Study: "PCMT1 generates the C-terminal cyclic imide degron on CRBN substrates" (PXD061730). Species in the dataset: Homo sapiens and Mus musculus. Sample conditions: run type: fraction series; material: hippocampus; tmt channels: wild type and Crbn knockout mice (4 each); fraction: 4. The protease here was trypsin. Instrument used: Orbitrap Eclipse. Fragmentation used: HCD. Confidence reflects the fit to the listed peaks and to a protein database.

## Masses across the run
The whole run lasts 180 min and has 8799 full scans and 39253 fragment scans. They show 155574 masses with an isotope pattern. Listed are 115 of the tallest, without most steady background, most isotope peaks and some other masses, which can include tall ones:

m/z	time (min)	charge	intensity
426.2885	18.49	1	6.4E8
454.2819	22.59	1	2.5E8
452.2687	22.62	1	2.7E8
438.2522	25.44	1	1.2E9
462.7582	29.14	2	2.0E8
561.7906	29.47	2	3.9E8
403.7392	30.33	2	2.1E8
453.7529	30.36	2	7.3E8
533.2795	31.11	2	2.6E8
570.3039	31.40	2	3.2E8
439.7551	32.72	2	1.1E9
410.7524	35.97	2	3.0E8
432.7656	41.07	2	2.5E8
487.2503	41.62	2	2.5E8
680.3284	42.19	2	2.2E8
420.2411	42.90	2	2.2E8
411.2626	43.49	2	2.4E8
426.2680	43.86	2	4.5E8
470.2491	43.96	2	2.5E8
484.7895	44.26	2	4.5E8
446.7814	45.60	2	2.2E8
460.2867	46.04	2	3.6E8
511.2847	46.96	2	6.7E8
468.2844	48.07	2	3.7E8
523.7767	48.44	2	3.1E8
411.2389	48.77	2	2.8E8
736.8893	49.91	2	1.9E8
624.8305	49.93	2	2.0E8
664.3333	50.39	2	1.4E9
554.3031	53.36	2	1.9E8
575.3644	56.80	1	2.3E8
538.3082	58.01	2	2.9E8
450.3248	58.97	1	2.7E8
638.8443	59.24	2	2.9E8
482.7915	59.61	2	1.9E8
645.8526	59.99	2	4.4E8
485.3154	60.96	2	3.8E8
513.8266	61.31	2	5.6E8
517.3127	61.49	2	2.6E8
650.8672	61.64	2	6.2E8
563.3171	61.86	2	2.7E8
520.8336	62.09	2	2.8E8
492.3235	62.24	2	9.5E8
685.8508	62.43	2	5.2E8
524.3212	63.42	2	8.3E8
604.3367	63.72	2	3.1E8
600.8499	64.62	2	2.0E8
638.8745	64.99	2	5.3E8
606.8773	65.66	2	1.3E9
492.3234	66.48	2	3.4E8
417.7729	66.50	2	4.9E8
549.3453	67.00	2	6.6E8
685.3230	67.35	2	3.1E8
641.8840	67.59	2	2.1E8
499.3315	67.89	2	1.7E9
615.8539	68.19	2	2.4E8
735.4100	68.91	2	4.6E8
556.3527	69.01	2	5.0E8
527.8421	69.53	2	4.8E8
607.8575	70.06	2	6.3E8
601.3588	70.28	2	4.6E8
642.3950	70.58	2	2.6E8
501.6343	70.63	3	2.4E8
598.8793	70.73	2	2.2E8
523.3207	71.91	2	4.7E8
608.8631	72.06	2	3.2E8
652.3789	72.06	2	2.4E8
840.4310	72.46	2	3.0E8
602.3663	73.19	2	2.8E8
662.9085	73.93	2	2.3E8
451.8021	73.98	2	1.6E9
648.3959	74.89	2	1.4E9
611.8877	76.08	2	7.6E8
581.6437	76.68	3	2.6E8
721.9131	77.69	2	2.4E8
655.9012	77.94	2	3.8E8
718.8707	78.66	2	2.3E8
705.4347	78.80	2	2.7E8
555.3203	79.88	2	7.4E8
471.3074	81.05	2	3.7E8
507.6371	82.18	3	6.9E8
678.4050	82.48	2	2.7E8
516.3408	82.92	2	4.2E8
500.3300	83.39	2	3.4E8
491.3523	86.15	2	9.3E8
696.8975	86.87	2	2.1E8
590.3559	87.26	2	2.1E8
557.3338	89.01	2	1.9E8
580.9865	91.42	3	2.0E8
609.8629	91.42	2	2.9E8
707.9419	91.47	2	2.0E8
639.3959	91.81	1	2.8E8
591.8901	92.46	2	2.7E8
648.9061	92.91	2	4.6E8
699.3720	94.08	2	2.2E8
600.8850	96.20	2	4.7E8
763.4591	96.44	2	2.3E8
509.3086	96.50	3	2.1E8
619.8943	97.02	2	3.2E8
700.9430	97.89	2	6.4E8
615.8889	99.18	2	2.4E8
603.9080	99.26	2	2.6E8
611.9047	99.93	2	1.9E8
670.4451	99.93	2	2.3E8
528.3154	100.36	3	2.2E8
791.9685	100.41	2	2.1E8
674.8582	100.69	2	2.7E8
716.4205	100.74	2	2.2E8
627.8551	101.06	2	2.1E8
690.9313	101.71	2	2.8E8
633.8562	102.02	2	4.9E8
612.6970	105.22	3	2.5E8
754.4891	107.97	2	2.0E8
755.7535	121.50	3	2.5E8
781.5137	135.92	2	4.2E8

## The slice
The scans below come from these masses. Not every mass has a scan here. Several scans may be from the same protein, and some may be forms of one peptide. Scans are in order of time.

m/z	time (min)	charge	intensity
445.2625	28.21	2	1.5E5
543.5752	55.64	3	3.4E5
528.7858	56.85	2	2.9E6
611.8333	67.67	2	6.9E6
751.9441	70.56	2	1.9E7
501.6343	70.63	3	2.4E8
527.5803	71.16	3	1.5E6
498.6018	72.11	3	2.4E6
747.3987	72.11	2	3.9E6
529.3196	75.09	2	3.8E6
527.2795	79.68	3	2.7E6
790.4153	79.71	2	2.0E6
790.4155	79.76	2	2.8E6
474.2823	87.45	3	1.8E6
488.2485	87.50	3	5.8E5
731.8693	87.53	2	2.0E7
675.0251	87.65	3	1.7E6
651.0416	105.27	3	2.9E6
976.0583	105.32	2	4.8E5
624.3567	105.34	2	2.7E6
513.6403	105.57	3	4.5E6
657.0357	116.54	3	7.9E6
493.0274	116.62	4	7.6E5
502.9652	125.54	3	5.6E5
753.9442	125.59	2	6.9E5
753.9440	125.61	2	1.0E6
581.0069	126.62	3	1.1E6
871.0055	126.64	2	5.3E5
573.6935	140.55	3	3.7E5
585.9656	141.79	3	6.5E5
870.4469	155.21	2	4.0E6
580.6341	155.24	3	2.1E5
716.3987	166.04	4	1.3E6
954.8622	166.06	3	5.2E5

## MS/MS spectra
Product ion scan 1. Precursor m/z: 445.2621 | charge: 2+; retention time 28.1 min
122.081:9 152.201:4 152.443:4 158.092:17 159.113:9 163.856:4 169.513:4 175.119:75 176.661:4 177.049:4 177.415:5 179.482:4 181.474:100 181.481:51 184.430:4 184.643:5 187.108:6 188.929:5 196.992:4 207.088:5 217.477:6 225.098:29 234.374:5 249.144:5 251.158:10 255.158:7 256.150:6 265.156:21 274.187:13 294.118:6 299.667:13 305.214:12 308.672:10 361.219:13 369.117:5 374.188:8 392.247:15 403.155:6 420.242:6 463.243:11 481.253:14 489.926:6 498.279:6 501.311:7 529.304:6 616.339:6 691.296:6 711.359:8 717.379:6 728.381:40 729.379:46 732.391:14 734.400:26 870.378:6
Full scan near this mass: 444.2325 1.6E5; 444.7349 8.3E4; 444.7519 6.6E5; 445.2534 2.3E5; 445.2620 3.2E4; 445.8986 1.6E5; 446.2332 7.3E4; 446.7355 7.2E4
Top candidate: [Acetyl]-M[Oxidation]LILSVR [very low, 25%]
Peaks accounted for: 175.119 is y1; 158.092 is y1-NH3; 274.187 is y2; 361.219 is y3; 501.311 is a4; 529.304 is b4; 616.339 is b5

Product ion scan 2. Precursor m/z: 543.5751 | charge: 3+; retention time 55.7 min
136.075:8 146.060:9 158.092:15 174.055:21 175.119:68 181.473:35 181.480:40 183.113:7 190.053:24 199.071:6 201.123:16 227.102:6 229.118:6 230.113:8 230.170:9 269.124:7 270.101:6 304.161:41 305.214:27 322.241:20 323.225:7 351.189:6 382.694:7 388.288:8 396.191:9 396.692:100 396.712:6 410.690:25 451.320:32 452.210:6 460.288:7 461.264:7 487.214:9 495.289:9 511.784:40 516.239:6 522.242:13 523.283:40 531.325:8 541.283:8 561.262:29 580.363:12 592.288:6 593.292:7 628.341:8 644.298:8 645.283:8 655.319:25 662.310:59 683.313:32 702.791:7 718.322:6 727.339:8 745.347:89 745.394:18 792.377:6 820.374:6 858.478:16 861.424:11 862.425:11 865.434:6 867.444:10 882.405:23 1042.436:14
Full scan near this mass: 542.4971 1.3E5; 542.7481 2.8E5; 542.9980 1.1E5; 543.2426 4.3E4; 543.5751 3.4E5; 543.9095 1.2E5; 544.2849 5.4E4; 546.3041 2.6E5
Top candidate: [TMTpro]-W[Dioxidation]C[Carbamidomethyl]HM[Oxidation]TQEER [high, 90%]
Peaks accounted for: 745.347 is y6-CH4SO; 175.119 is y1; 662.310 is y5; 304.161 is y2; 523.283 is b1; 683.313 is b2; 561.262 is y4; 305.214 is intact tag; 655.319 is a2; 410.690 is b3^2; 882.405 is y7-CH4SO; 158.092 is y1-NH3; 1042.436 is y8-CH4SO; 522.242 is parent-CH4SO^3; 495.289 is a1; 645.283 is y5-NH3; 644.298 is y5-H2O; 792.377 is a3; 820.374 is b3

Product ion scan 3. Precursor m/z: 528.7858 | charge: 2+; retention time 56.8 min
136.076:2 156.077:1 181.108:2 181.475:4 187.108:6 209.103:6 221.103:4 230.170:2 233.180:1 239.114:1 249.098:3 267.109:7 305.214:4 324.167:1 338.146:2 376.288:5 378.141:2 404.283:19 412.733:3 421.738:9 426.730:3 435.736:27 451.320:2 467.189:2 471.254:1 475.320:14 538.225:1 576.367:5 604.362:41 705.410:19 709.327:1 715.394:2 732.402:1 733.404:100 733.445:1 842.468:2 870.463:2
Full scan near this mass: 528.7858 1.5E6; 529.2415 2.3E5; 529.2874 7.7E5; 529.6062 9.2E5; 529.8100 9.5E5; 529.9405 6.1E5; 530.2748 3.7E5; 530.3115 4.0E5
Top candidate: [TMTpro]-VAEEHAP [very high, 99%]
Peaks accounted for: 733.404 is b4; 604.362 is b3; 435.736 is b5^2; 705.410 is a4; 404.283 is b1; 475.320 is b2; 267.109 is internal-EH; 187.108 is y2; 209.103 is internal-HA; 576.367 is a3; 376.288 is a1; 305.214 is intact tag; 249.098 is internal-EH-H2O; 426.730 is b5-H2O^2; 181.108 is internal-HA-CO; 467.189 is internal-AEEH; 338.146 is internal-EHA; 842.468 is a5; 715.394 is b4-H2O; 870.463 is b5; 239.114 is internal-EH-CO; 324.167 is y3; 471.254 is b6^2

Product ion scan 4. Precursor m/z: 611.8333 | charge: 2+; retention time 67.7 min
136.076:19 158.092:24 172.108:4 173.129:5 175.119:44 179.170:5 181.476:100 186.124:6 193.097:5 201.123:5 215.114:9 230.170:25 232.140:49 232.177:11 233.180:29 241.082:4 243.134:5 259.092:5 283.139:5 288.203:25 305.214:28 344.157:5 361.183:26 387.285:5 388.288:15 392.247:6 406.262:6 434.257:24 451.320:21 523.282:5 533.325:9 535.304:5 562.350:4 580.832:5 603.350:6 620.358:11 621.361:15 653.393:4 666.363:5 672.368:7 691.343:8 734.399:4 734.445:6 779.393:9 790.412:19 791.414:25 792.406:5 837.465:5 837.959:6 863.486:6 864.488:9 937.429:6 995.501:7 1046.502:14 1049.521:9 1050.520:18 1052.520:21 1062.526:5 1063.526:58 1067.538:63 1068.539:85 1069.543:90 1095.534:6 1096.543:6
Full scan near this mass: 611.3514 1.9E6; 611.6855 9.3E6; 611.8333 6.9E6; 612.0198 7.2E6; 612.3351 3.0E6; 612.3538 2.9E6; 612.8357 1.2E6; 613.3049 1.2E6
Top candidate: [TMTpro]-EVSLEEGR [high, 95%]
Peaks accounted for: 232.140 is y2; 175.119 is y1; 305.214 is intact tag; 361.183 is y3; 434.257 is b1; 158.092 is y1-NH3; 620.358 is b3; 215.114 is y2-NH3; 533.325 is b2; 406.262 is a1; 344.157 is y3-NH3

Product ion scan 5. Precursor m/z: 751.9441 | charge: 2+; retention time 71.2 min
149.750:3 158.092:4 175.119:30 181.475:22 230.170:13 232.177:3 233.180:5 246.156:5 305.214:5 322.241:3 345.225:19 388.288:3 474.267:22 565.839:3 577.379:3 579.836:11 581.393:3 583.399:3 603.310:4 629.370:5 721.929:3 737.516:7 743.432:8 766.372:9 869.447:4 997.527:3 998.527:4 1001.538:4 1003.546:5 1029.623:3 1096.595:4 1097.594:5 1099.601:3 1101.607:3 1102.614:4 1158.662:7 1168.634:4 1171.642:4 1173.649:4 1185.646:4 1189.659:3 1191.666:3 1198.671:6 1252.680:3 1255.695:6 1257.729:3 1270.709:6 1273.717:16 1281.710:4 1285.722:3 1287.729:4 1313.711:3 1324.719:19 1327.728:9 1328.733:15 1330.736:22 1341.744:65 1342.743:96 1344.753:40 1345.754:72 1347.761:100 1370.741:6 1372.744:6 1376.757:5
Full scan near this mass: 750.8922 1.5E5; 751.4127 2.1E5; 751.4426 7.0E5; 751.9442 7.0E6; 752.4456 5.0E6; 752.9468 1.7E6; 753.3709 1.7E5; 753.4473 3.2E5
Top candidate: [TMTpro]-K[TMTpro]YEEVAR [very high, 99%]
Peaks accounted for: 175.119 is y1; 474.267 is y4; 345.225 is y3; 579.836 is b4^2; 766.372 is y6; 743.432 is parent-NH3^2; 1158.662 is b4; 737.516 is b1; 305.214 is intact tag; 629.370 is b5^2; 246.156 is y2; 158.092 is y1-NH3; 603.310 is y5; 1257.729 is b5; 1029.623 is b3

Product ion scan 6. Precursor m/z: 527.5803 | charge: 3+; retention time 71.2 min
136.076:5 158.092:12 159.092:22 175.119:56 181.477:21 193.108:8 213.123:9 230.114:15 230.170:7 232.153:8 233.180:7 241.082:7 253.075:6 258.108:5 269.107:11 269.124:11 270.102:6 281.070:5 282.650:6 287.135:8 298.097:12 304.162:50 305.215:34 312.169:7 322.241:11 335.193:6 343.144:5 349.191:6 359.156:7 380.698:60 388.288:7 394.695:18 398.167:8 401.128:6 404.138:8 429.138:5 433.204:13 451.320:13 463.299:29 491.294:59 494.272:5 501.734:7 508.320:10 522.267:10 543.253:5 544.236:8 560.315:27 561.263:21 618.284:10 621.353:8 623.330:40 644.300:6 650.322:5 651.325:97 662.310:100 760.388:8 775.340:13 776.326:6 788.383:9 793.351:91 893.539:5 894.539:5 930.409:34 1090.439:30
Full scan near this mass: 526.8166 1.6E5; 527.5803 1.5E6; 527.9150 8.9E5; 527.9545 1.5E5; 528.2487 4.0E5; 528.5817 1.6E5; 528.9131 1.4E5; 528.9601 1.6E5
Compared with scan 2, this peptide measures about 47.98 Da lighter. The peaks in common include scan 2's y1, y2, y4 and y5.
Top candidate: [TMTpro]-WC[Carbamidomethyl]HMTQEER [very high, 99%]
Peaks accounted for: 662.310 is y5; 651.325 is b2; 793.351 is y6; 491.294 is b1; 175.119 is y1; 304.162 is y2; 623.330 is a2; 305.215 is intact tag; 930.409 is y7; 1090.439 is y8; 463.299 is a1; 159.092 is imm W; 561.263 is y4; 394.695 is b3^2; 230.114 is internal-TQ; 775.340 is y6-H2O; 433.204 is y3; 158.092 is y1-NH3; 298.097 is internal-C[Carbamidomethyl]H; 269.107 is internal-HM; 788.383 is b3; 287.135 is y2-NH3; 760.388 is a3; 544.236 is y4-NH3; 359.156 is internal-TQE; 501.734 is b5-H2O^2; 776.326 is y6-NH3; 644.300 is y5-H2O; 270.102 is internal-C[Carbamidomethyl]H-CO; 429.138 is internal-C[Carbamidomethyl]HM; 258.108 is internal-QE; 543.253 is y4-H2O

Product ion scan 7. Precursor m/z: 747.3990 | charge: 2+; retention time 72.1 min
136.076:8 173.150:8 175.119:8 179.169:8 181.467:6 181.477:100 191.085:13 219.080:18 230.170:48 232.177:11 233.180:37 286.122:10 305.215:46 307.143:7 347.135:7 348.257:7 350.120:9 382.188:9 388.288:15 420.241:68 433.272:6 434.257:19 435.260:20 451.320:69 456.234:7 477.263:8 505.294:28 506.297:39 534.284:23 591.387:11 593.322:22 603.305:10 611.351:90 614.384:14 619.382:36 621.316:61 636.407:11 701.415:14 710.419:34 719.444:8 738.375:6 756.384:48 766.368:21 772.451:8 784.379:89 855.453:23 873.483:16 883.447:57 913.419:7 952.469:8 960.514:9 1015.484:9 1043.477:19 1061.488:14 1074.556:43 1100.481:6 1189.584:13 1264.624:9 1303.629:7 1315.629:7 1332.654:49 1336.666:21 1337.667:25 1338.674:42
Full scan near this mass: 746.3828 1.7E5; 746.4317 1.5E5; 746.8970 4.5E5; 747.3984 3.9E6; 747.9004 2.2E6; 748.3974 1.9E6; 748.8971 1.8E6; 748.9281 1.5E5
Top candidate: [TMTpro]-DGGSYVC[Carbamidomethyl]K[TMTpro] [very high, 99%]
Peaks accounted for: 611.351 is y2; 784.379 is b5; 451.320 is y1; 420.241 is b1; 621.316 is b4; 883.447 is b6; 756.384 is a5; 305.215 is intact tag; 1074.556 is y7; 710.419 is y3; 855.453 is a6; 534.284 is b3; 593.322 is a4; 766.368 is b5-H2O; 1043.477 is b7; 873.483 is y4; 603.305 is b4-H2O; 1015.484 is a7; 960.514 is y5; 477.263 is b2; 136.076 is imm Y

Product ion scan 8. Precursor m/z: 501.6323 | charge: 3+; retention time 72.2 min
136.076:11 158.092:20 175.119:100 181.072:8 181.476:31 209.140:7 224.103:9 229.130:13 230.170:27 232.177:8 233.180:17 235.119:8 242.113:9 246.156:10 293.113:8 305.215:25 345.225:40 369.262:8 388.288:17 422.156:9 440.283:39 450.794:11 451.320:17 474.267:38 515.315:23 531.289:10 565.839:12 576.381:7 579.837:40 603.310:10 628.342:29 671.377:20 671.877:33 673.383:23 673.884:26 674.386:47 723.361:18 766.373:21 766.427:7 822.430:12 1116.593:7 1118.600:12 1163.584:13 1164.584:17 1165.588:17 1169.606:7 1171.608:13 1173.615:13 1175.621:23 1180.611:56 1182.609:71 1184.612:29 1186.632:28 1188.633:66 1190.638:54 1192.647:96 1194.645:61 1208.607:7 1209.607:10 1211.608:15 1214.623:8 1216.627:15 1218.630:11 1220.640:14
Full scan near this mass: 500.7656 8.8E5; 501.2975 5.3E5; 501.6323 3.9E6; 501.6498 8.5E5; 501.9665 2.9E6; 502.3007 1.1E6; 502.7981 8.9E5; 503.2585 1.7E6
Same neutral mass as scan 5, at another charge. The peaks in common include that scan's b4^2, y1, y2, y3, y4, y5 and y6.
Top candidate: [TMTpro]-K[TMTpro]YEEVAR [very high, 99%]
Peaks accounted for: 175.119 is y1; 345.225 is y3; 579.837 is b4^2; 474.267 is y4; 305.215 is intact tag; 515.315 is b3^2; 766.373 is y6; 158.092 is y1-NH3; 229.130 is y2-NH3; 136.076 is imm Y; 450.794 is b2^2; 246.156 is y2; 603.310 is y5; 422.156 is internal-YEE; 369.262 is b1^2

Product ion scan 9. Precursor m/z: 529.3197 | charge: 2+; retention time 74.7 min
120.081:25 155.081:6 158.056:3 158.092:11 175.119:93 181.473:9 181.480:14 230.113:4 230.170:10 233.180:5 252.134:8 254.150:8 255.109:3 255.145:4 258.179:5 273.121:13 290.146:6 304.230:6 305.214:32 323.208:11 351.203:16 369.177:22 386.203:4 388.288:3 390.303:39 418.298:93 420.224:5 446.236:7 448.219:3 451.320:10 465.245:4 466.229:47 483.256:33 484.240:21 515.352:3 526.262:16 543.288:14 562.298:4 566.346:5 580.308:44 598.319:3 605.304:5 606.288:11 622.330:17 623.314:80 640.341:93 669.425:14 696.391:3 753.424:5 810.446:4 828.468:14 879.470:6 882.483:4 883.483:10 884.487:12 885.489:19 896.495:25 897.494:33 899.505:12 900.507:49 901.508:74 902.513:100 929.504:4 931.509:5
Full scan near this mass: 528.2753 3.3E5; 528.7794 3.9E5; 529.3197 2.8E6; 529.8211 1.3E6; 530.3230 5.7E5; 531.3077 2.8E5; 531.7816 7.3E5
Top candidate: [TMTpro]-LPPGVDR [very high, 99%]
Peaks accounted for: 175.119 is y1; 418.298 is b1; 640.341 is y6; 623.314 is y6-NH3; 466.229 is internal-PPGVD; 390.303 is a1; 305.214 is intact tag; 369.177 is internal-PGVD; 622.330 is y6-H2O; 526.262 is y5-NH3; 351.203 is internal-PPGV; 543.288 is y5; 669.425 is b4; 273.121 is y2-NH3; 158.092 is y1-NH3; 252.134 is internal-PPG; 254.150 is internal-PGV; 446.236 is y4; 290.146 is y2; 515.352 is b2

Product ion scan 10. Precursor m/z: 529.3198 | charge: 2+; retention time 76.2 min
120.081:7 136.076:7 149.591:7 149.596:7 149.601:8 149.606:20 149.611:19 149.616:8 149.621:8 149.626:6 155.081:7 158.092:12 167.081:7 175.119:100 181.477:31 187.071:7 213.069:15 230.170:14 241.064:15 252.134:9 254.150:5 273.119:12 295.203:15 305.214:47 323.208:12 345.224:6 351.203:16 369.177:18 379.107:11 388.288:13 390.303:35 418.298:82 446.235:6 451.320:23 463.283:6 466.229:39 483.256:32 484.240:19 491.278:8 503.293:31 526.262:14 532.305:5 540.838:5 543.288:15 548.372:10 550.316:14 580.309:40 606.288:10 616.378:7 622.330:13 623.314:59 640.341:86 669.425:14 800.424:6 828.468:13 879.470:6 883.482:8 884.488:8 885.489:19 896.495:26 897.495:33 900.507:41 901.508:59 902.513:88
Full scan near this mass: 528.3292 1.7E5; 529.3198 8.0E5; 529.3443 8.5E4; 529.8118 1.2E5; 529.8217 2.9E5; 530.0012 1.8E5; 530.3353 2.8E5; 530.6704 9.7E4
Same precursor as scan 9, but 2 min later. The peaks in common include scan 9's b1, b4, y1, y4, y5 and y6.
Top candidate: [TMTpro]-LPPGVDR [very high, 98%]
Peaks accounted for: 175.119 is y1; 640.341 is y6; 418.298 is b1; 623.314 is y6-NH3; 305.214 is intact tag; 466.229 is internal-PPGVD; 390.303 is a1; 369.177 is internal-PGVD; 351.203 is internal-PPGV; 543.288 is y5; 669.425 is b4; 526.262 is y5-NH3; 622.330 is y6-H2O; 273.119 is y2-NH3; 158.092 is y1-NH3; 252.134 is internal-PPG; 446.235 is y4; 254.150 is internal-PGV

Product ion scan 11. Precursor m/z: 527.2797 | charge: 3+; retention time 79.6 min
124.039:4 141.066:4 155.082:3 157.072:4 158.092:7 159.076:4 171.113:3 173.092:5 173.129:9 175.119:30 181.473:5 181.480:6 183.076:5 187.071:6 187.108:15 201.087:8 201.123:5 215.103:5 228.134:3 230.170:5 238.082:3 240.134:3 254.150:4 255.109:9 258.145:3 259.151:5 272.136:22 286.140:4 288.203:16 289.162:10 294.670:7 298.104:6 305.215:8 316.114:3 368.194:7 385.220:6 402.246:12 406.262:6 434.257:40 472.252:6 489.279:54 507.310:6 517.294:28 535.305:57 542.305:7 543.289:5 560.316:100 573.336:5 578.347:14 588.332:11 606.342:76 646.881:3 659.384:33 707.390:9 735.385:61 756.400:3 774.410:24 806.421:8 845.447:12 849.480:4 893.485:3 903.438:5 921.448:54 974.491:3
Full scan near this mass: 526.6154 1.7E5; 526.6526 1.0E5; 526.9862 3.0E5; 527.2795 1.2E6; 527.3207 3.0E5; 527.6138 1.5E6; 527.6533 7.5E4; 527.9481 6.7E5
Top candidate: [TMTpro]-ETAEADVASLNR [very high, 99%]
Peaks accounted for: 560.316 is y5; 606.342 is b3; 735.385 is b4; 535.305 is b2; 921.448 is b6; 489.279 is y4; 434.257 is b1; 659.384 is y6; 175.119 is y1; 517.294 is b2-H2O; 774.410 is y7; 272.136 is y2-NH3; 187.108 is internal-DV-CO; 578.347 is a3; 402.246 is y3; 845.447 is y8; 588.332 is b3-H2O; 289.162 is y2; 173.129 is internal-SL-CO; 707.390 is a4; 201.087 is internal-AE; 806.421 is b5; 305.215 is intact tag; 542.305 is y5-H2O; 158.092 is y1-NH3; 472.252 is y4-NH3; 298.104 is internal-EAD-H2O; 507.310 is a2; 406.262 is a1; 187.071 is internal-AD; 385.220 is y3-NH3; 201.123 is internal-SL; 903.438 is b6-H2O; 215.103 is internal-DV; 543.289 is y5-NH3; 173.092 is internal-TA; 183.076 is internal-AE-H2O; 286.140 is internal-ADV; 141.066 is internal-AS-H2O; 159.076 is internal-AS; 316.114 is internal-EAD; 155.082 is internal-TA-H2O; 171.113 is internal-VA; 228.134 is internal-LN; 974.491 is y9; 240.134 is internal-VAS-H2O; 258.145 is internal-VAS; 756.400 is y7-H2O

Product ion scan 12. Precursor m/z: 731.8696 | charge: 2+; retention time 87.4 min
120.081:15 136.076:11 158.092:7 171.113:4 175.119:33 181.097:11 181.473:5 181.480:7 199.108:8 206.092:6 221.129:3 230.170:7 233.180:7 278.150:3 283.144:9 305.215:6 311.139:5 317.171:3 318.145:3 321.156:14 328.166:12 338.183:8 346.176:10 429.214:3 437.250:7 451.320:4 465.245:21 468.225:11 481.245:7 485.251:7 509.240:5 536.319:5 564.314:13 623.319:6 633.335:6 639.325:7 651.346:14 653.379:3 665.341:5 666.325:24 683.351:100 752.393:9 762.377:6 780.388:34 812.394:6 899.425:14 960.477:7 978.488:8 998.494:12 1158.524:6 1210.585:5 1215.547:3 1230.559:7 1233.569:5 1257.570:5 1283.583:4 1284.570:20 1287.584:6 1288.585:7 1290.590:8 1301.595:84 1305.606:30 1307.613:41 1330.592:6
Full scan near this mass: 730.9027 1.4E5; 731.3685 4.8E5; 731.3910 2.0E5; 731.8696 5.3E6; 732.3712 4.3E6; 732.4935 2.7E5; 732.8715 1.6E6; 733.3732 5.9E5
Top candidate: [TMTpro]-C[Carbamidomethyl]VSEPTFYR [very high, 99%]
Peaks accounted for: 683.351 is y5; 780.388 is b4; 175.119 is y1; 666.325 is y5-NH3; 465.245 is b1; 120.081 is imm F; 899.425 is y7; 651.346 is b3; 321.156 is y2-NH3; 564.314 is b2; 998.494 is y8; 328.166 is internal-PTF-H2O; 468.225 is y3-NH3; 181.097 is internal-PT-H2O; 136.076 is imm Y; 346.176 is internal-PTF; 283.144 is internal-FY-CO; 752.393 is a4; 338.183 is y2; 978.488 is b6; 199.108 is internal-PT; 960.477 is b6-H2O; 158.092 is y1-NH3; 485.251 is y3; 437.250 is a1; 305.215 is intact tag; 762.377 is b4-H2O; 633.335 is b3-H2O; 812.394 is y6; 509.240 is internal-PTFY; 665.341 is y5-H2O; 536.319 is a2; 311.139 is internal-FY; 171.113 is internal-PT-CO

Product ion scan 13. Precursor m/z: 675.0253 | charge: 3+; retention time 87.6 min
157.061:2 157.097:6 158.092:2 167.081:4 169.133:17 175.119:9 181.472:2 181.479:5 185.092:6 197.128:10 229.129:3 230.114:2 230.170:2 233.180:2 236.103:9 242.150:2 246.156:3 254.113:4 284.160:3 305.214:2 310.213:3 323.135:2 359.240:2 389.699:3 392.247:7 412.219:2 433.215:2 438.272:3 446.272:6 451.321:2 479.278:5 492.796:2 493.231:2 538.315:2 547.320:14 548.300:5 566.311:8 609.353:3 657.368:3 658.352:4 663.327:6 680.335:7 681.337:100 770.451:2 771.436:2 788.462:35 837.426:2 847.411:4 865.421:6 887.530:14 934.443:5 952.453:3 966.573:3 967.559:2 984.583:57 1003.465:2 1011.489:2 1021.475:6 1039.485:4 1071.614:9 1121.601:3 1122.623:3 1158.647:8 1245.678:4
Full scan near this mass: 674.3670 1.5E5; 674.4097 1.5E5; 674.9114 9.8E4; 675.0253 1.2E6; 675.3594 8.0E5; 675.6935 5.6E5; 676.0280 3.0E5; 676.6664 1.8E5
Top candidate: [TMTpro]-SSSDPSSSPVLQTSLAR [very high, 99%]
Peaks accounted for: 681.337 is b4; 984.583 is y9; 788.462 is y7; 169.133 is internal-PV-CO; 547.320 is y5; 887.530 is y8; 197.128 is internal-PV; 175.119 is y1; 1071.614 is y10; 1158.647 is y11; 566.311 is b3; 392.247 is b1; 185.092 is internal-PS; 1021.475 is b8-H2O; 446.272 is y4; 663.327 is b4-H2O; 865.421 is b6; 157.097 is internal-PS-CO; 934.443 is b7-H2O; 479.278 is b2; 548.300 is b3-H2O; 847.411 is b6-H2O; 167.081 is internal-PS-H2O; 658.352 is y6-NH3; 1039.485 is b8; 1245.678 is y12; 284.160 is internal-SPV; 657.368 is y6-H2O; 952.453 is b7; 310.213 is internal-PVL; 966.573 is y9-H2O; 246.156 is y2; 229.129 is y2-NH3; 438.272 is internal-PVLQ; 305.214 is intact tag; 967.559 is y9-NH3; 492.796 is y9^2; 242.150 is internal-LQ; 1011.489 is a8; 770.451 is y7-H2O; 158.092 is y1-NH3; 771.436 is y7-NH3; 359.240 is y3; 837.426 is a6; 230.114 is internal-QT; 538.315 is a3

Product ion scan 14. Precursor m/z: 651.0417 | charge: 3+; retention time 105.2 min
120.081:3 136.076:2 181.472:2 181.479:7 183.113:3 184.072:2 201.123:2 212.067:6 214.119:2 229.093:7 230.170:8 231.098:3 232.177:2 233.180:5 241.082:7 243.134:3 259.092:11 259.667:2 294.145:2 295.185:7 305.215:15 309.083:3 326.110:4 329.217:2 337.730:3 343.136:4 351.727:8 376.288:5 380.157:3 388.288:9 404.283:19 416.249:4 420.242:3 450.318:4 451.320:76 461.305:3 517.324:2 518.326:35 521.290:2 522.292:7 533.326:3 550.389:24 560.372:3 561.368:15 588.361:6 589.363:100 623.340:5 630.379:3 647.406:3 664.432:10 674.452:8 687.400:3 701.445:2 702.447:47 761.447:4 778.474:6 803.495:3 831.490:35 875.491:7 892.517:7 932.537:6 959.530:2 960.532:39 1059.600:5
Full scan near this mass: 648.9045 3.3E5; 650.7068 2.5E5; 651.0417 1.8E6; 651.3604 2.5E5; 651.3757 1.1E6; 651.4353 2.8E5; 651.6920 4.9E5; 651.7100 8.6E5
Top candidate: [TMTpro]-VNAIEEVNNNVK[TMTpro] [very high, 99%]
Peaks accounted for: 589.363 is b3; 451.320 is y1; 702.447 is b4; 960.532 is b6; 831.490 is b5; 518.326 is b2; 550.389 is y2; 404.283 is b1; 561.368 is a3; 305.215 is intact tag; 259.092 is internal-EE; 664.432 is y3; 674.452 is a4; 875.491 is y5-NH3; 229.093 is internal-NN; 892.517 is y5; 241.082 is internal-EE-H2O; 778.474 is y4; 932.537 is a6; 376.288 is a1; 1059.600 is b7; 761.447 is y4-NH3; 343.136 is internal-NNN; 243.134 is internal-IE; 647.406 is y3-NH3; 231.098 is internal-EE-CO; 803.495 is a5; 214.119 is internal-VN

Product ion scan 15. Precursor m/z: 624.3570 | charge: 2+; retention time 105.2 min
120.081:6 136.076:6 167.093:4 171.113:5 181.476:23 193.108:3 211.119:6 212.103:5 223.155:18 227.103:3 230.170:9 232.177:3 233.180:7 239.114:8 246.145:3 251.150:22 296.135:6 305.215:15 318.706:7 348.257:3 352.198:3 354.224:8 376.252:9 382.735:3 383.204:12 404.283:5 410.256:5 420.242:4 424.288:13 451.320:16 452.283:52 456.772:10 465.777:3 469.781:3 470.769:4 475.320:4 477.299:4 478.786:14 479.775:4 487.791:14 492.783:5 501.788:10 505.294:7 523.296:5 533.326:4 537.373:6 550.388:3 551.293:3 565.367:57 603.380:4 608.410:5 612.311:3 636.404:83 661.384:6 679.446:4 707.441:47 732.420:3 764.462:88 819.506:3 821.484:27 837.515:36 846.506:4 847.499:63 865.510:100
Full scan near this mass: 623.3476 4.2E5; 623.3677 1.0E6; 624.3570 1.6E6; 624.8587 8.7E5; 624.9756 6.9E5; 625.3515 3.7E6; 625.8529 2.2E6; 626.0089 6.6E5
Top candidate: [TMTpro]-FLAAGTHLGG [very high, 99%]
Peaks accounted for: 865.510 is b6; 764.462 is b5; 636.404 is b3; 847.499 is b6-H2O; 565.367 is b2; 452.283 is b1; 707.441 is b4; 837.515 is a6; 251.150 is internal-HL; 223.155 is internal-HL-CO; 305.215 is intact tag; 424.288 is a1; 383.204 is y4; 501.788 is b7^2; 239.114 is internal-TH; 537.373 is a2; 296.135 is internal-GTH; 211.119 is internal-TH-CO; 120.081 is imm F; 492.783 is b7-H2O^2; 171.113 is internal-LG; 608.410 is a3; 679.446 is a4; 352.198 is internal-THL; 246.145 is y3; 612.311 is y7

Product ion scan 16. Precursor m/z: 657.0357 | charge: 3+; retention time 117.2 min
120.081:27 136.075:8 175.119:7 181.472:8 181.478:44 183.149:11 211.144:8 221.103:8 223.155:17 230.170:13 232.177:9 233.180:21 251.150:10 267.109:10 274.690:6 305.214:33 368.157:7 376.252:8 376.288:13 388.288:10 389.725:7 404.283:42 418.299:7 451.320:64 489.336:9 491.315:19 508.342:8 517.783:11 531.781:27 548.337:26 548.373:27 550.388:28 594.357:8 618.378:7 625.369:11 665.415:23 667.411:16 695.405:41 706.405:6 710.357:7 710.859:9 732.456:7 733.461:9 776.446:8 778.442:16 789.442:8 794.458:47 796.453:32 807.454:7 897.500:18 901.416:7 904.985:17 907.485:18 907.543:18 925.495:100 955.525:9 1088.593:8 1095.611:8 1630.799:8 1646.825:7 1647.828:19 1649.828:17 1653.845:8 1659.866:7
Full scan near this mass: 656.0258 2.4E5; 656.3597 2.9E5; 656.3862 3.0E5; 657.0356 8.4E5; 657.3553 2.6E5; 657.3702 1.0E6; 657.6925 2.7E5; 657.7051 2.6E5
Top candidate: [TMTpro]-VSGFTEHIEDVK[TMTpro] [very high, 99%]
Peaks accounted for: 925.495 is b6; 451.320 is y1; 794.458 is y4; 404.283 is b1; 695.405 is b4; 305.214 is intact tag; 796.453 is b5; 550.388 is y2; 120.081 is imm F; 531.781 is b7^2; 548.337 is b3; 665.415 is y3; 491.315 is b2; 907.543 is y5; 897.500 is a6; 907.485 is b6-H2O; 223.155 is internal-HI-CO; 667.411 is a4; 778.442 is b5-H2O; 376.288 is a1; 251.150 is internal-HI; 267.109 is internal-EH; 710.859 is b10^2 13C; 776.446 is y4-H2O; 710.357 is b10^2; 368.157 is internal-TEH

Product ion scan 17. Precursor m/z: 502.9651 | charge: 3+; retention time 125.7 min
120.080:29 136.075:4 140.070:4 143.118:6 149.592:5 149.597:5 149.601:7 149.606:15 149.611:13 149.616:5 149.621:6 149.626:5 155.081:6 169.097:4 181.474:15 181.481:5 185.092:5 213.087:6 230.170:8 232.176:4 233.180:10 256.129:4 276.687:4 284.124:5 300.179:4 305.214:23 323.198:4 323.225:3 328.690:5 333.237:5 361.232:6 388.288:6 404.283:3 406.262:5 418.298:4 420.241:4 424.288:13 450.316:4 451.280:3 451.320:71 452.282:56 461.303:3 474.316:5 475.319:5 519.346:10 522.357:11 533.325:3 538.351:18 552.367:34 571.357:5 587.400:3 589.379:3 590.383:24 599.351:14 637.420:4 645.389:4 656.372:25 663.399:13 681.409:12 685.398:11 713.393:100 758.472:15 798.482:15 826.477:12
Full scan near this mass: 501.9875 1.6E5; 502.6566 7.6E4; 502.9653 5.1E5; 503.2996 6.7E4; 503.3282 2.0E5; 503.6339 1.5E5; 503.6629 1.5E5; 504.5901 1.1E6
Top candidate: [TMTpro]-FFGGLETK[TMTpro] [very high, 99%]
Peaks accounted for: 713.393 is b4; 451.320 is y1; 452.282 is b1; 552.367 is y2; 120.080 is imm F; 656.372 is b3; 305.214 is intact tag; 798.482 is a5; 599.351 is b2; 663.399 is y3-H2O; 424.288 is a1; 826.477 is b5; 681.409 is y3; 685.398 is a4; 571.357 is a2; 276.687 is y2^2

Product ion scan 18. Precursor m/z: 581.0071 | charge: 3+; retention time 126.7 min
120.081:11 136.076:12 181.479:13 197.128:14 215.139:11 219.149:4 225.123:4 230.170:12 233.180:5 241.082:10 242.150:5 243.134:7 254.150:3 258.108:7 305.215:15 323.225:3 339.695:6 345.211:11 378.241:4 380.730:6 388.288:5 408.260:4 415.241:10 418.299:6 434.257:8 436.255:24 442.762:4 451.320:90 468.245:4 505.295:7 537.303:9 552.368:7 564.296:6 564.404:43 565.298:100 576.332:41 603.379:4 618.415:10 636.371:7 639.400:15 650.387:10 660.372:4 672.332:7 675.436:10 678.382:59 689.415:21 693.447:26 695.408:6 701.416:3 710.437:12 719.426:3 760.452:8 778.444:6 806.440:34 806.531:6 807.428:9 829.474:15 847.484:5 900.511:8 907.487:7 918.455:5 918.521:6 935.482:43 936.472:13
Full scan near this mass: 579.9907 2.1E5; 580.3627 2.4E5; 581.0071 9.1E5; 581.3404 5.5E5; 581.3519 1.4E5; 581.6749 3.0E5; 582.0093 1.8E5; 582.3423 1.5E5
Top candidate: [TMTpro]-MELQEIQ[Deamidated]LK[TMTpro] [high, 95%]
Peaks accounted for: 565.298 is b2; 451.320 is y1; 678.382 is b3; 564.404 is y2; 935.482 is b5; 806.440 is b4; 693.447 is y3; 436.255 is b1; 305.215 is intact tag; 215.139 is internal-EL-CO; 675.436 is y3-H2O; 650.387 is a3; 537.303 is a2; 243.134 is internal-EL; 258.108 is internal-QE; 907.487 is a5; 806.531 is y4; 778.444 is a4; 918.455 is b5-NH3; 242.150 is internal-LQ; 408.260 is a1; 225.123 is internal-EL-H2O; 660.372 is b3-H2O

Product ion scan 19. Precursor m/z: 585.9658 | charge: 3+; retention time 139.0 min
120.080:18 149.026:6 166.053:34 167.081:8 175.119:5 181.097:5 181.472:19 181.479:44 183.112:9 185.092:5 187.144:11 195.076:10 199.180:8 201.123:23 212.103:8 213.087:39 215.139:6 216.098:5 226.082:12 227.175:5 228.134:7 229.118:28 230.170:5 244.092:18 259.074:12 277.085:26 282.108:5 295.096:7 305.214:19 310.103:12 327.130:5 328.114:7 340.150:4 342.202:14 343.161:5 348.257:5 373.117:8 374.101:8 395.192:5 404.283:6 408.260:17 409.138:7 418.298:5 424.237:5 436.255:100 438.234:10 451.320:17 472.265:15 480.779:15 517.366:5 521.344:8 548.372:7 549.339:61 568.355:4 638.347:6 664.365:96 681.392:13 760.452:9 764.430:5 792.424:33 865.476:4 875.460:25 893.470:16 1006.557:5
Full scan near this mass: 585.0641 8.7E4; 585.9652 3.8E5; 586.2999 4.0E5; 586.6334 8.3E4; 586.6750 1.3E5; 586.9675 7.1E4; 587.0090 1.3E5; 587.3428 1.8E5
Top candidate: [TMTpro]-MLDQTLLDLNEM[Oxidation] [very high, 99%]
Peaks accounted for: 436.255 is b1; 664.365 is b3; 549.339 is b2; 166.053 is y1; 792.424 is b4; 229.118 is internal-LD; 277.085 is y2-H2O; 875.460 is b5-H2O; 201.123 is internal-LD-CO; 305.214 is intact tag; 244.092 is internal-DQ; 408.260 is a1; 893.470 is b5; 342.202 is internal-LLD; 187.144 is internal-TL-CO; 521.344 is a2; 199.180 is internal-LL-CO; 228.134 is internal-LN; 295.096 is y2; 409.138 is y3; 215.139 is internal-TL; 764.430 is a4; 216.098 is internal-DQ-CO; 343.161 is internal-DLN; 1006.557 is b6; 227.175 is internal-LL; 865.476 is a5

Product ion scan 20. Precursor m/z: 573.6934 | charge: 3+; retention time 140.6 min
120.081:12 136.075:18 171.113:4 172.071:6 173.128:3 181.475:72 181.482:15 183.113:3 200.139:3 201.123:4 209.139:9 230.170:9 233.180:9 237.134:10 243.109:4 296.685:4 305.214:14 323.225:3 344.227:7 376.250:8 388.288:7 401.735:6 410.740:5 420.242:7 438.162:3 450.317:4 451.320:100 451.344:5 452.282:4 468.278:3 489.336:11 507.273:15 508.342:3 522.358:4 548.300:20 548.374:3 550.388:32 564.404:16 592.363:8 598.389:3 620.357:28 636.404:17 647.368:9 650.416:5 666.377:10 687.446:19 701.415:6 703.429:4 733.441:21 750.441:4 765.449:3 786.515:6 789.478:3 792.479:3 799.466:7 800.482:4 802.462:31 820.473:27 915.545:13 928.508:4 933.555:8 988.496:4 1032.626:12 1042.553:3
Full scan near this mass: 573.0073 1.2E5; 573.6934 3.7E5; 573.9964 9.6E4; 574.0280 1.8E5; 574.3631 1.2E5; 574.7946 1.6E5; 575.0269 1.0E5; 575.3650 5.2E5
Top candidate: [TMTpro]-DSILSIVHVK[TMTpro] [very high, 99%]
Peaks accounted for: 451.320 is y1; 550.388 is y2; 802.462 is b5-H2O; 620.357 is b3; 820.473 is b5; 733.441 is b4; 687.446 is y3; 507.273 is b2; 305.214 is intact tag; 915.545 is b6-H2O; 1032.626 is b7; 237.134 is internal-VH; 209.139 is internal-VH-CO; 933.555 is b6; 592.363 is a3; 344.227 is y3^2; 420.242 is b1; 786.515 is y4; 650.416 is y9^2; 201.123 is internal-SI; 183.113 is internal-SI-H2O; 173.128 is internal-SI-CO; 598.389 is y8-NH3^2; 792.479 is a5

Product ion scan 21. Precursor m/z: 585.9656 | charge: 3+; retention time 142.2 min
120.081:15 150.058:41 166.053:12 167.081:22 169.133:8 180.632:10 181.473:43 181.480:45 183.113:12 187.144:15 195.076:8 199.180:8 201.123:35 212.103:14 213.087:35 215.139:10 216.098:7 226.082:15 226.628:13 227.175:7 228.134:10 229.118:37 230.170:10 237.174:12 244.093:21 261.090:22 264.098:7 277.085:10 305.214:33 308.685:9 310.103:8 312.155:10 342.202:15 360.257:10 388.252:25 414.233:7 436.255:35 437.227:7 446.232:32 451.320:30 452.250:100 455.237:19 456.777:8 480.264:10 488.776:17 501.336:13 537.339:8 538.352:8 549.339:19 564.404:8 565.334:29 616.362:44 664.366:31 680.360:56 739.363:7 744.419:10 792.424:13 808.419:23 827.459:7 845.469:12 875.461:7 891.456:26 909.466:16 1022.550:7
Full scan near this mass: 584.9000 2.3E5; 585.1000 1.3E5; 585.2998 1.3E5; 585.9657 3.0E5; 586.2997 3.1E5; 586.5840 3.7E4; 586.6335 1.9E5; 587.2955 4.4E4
Top candidate: [TMTpro]-M[Oxidation]LDQTLLDLNEM [very high, 99%]
Peaks accounted for: 452.250 is b1; 680.360 is b3; 616.362 is b3-CH4SO; 150.058 is y1; 305.214 is intact tag; 565.334 is b2; 891.456 is b5-H2O; 808.419 is b4; 261.090 is y2-H2O; 909.466 is b5; 342.202 is internal-LLD; 501.336 is b2-CH4SO; 845.469 is b5-CH4SO; 744.419 is b4-CH4SO; 537.339 is a2; 1022.550 is b6

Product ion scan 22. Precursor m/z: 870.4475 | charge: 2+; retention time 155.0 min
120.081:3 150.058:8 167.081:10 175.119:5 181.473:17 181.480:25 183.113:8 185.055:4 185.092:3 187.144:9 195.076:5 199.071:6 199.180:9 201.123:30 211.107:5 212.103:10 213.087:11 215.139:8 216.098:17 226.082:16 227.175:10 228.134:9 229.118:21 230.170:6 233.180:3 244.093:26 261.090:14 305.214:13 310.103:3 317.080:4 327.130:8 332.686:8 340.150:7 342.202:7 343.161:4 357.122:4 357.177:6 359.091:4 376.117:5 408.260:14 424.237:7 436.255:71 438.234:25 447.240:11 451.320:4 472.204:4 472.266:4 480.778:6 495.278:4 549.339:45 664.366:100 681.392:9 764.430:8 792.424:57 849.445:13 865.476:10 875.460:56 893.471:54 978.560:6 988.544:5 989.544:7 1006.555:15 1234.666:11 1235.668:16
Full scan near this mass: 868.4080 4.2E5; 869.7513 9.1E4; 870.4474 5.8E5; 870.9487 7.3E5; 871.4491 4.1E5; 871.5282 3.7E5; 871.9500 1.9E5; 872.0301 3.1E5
Against scan 21, this peptide measures about 15.99 Da lighter. Recurring here: that scan's y1. Shifted by that mass: that scan's b1 to 436.255, b2 to 549.339, b3 to 664.366, b4 to 792.424, b5 to 893.471.
Top candidate: [TMTpro]-MLDQTLLDLNEM [very high, 99%]
Peaks accounted for: 664.366 is b3; 436.255 is b1; 792.424 is b4; 875.460 is b5-H2O; 893.471 is b5; 549.339 is b2; 201.123 is internal-LD-CO; 244.093 is internal-DQ; 229.118 is internal-LD; 216.098 is internal-DQ-CO; 1235.668 is b8 13C; 1006.555 is b6; 261.090 is y2-H2O; 408.260 is a1; 305.214 is intact tag; 1234.666 is b8; 865.476 is a5; 227.175 is internal-LL; 199.180 is internal-LL-CO; 187.144 is internal-TL-CO; 228.134 is internal-LN; 215.139 is internal-TL; 764.430 is a4; 150.058 is y1; 342.202 is internal-LLD; 357.177 is internal-LDQ; 978.560 is a6; 376.117 is y3-NH3; 988.544 is b6-H2O; 343.161 is internal-DLN; 472.204 is internal-DLNE

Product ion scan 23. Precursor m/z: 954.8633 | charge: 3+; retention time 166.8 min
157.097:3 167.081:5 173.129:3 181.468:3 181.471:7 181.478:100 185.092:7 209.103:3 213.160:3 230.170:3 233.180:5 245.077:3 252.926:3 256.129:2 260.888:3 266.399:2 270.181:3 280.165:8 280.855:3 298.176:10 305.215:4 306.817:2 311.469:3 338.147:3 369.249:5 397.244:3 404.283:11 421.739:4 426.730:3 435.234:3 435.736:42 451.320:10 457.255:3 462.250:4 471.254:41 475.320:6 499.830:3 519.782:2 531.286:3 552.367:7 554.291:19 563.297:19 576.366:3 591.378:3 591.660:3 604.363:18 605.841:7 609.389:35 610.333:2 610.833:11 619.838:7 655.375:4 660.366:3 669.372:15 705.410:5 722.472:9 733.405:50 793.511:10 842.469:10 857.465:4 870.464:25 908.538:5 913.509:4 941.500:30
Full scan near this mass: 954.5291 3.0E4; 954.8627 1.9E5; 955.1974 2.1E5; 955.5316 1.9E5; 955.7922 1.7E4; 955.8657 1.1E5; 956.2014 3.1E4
Compared with scan 3, this peptide measures about 1806.01 Da heavier. Recurring here: that scan's b1, b2, b3, b4, b5, b5^2 and b6^2.
Top candidate: [TMTpro]-VAEEHAPSIVFIDEIDAIGTK[TMTpro] [very high, 99%]
Peaks accounted for: 733.405 is b4; 435.736 is b5^2; 471.254 is b6^2; 609.389 is y3; 941.500 is b6; 870.464 is b5; 554.291 is b8-H2O^2; 563.297 is b8^2; 604.363 is b3; 669.372 is b10^2; 404.283 is b1; 610.833 is b9-H2O^2; 842.469 is a5; 451.320 is y1; 793.511 is y5; 298.176 is internal-PSI; 722.472 is y4; 280.165 is internal-PSI-H2O; 619.838 is b9^2; 185.092 is internal-PS; 552.367 is y2; 475.320 is b2; 908.538 is y6; 167.081 is internal-PS-H2O; 705.410 is a4; 305.215 is intact tag; 913.509 is a6; 462.250 is b6-H2O^2; 591.378 is y3-H2O; 426.730 is b5-H2O^2; 660.366 is b10-H2O^2; 213.160 is internal-IV; 245.077 is internal-DE; 157.097 is internal-PS-CO; 209.103 is internal-HA; 397.244 is internal-PSIV; 576.366 is a3; 338.147 is internal-EHA; 256.129 is internal-APS; 519.782 is b7^2

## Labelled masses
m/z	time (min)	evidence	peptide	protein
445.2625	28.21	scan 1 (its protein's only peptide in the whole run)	[Acetyl]-M[Oxidation]LILSVR (only a guess)	Or6c76, if the peptide is right (rests on one peptide)
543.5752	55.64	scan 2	[TMTpro]-W[Dioxidation]C[Carbamidomethyl]HM[Oxidation]TQEER	Kiaa0513
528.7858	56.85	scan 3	[TMTpro]-VAEEHAP	Psmc1
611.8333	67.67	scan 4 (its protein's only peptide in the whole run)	[TMTpro]-EVSLEEGR	Rem2 (rests on one peptide)
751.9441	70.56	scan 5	[TMTpro]-K[TMTpro]YEEVAR	Tpm3 (or a close relative)
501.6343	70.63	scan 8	[TMTpro]-K[TMTpro]YEEVAR	Tpm3 (or a close relative)
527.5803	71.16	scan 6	[TMTpro]-WC[Carbamidomethyl]HMTQEER	Kiaa0513
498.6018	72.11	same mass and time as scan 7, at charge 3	[TMTpro]-DGGSYVC[Carbamidomethyl]K[TMTpro]	Ncam2
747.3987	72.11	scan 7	[TMTpro]-DGGSYVC[Carbamidomethyl]K[TMTpro]	Ncam2
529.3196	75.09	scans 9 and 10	[TMTpro]-LPPGVDR	Dmtn
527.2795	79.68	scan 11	[TMTpro]-ETAEADVASLNR	a variant or close relative of Tpm3
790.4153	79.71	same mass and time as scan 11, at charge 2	[TMTpro]-ETAEADVASLNR	a variant or close relative of Tpm3
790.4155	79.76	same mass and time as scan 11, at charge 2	[TMTpro]-ETAEADVASLNR	a variant or close relative of Tpm3
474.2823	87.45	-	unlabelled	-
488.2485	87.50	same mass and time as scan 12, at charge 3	[TMTpro]-C[Carbamidomethyl]VSEPTFYR	Kiaa0513
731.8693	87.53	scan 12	[TMTpro]-C[Carbamidomethyl]VSEPTFYR	Kiaa0513
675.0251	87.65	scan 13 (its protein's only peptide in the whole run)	[TMTpro]-SSSDPSSSPVLQTSLAR	Ipo4 (rests on one peptide)
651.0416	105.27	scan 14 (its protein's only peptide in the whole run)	[TMTpro]-VNAIEEVNNNVK[TMTpro]	Gga1 (rests on one peptide)
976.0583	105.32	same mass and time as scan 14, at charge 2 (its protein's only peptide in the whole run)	[TMTpro]-VNAIEEVNNNVK[TMTpro]	Gga1 (rests on one peptide)
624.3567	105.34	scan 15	[TMTpro]-FLAAGTHLGG	Rpsa (or a close relative)
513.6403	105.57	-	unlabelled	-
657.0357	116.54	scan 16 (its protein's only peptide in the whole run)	[TMTpro]-VSGFTEHIEDVK[TMTpro]	Chn2 (rests on one peptide)
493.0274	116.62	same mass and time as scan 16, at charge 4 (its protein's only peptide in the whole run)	[TMTpro]-VSGFTEHIEDVK[TMTpro]	Chn2 (rests on one peptide)
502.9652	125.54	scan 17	[TMTpro]-FFGGLETK[TMTpro]	Kiaa0513
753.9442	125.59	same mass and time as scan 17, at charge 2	[TMTpro]-FFGGLETK[TMTpro]	Kiaa0513
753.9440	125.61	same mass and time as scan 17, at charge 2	[TMTpro]-FFGGLETK[TMTpro]	Kiaa0513
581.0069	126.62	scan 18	[TMTpro]-MELQEIQ[Deamidated]LK[TMTpro]	Tpm3 (or a close relative)
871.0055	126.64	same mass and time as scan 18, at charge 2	[TMTpro]-MELQEIQ[Deamidated]LK[TMTpro]	Tpm3 (or a close relative)
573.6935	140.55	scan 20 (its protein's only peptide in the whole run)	[TMTpro]-DSILSIVHVK[TMTpro]	Spag9 (rests on one peptide)
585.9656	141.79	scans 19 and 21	[TMTpro]-MLDQTLLDLNEM[Oxidation]	Tpm3 (or a close relative)
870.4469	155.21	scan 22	[TMTpro]-MLDQTLLDLNEM	Tpm3 (or a close relative)
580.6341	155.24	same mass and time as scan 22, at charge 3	[TMTpro]-MLDQTLLDLNEM	Tpm3 (or a close relative)
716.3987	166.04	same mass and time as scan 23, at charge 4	[TMTpro]-VAEEHAPSIVFIDEIDAIGTK[TMTpro]	Psmc1
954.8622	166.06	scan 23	[TMTpro]-VAEEHAPSIVFIDEIDAIGTK[TMTpro]	Psmc1

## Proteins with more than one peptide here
- Scans 2, 6, 12 and 17: 3 peptides of Uncharacterized protein KIAA0513 (Kiaa0513, Q8R0A7). These scans cover residues 149-157, 240-247 and 336-344 of its 407 residues.
- Scans 3 and 23: 2 peptides of 26S proteasome regulatory subunit 4 (Psmc1, P62192). These scans cover residues 273-293 of its 440 residues.
- Scans 5, 8, 11, 18, 19, 21 and 22: 4 peptides of Isoform 2 of Tropomyosin alpha-3 chain (Tpm3, P21107-2) or of its close relatives.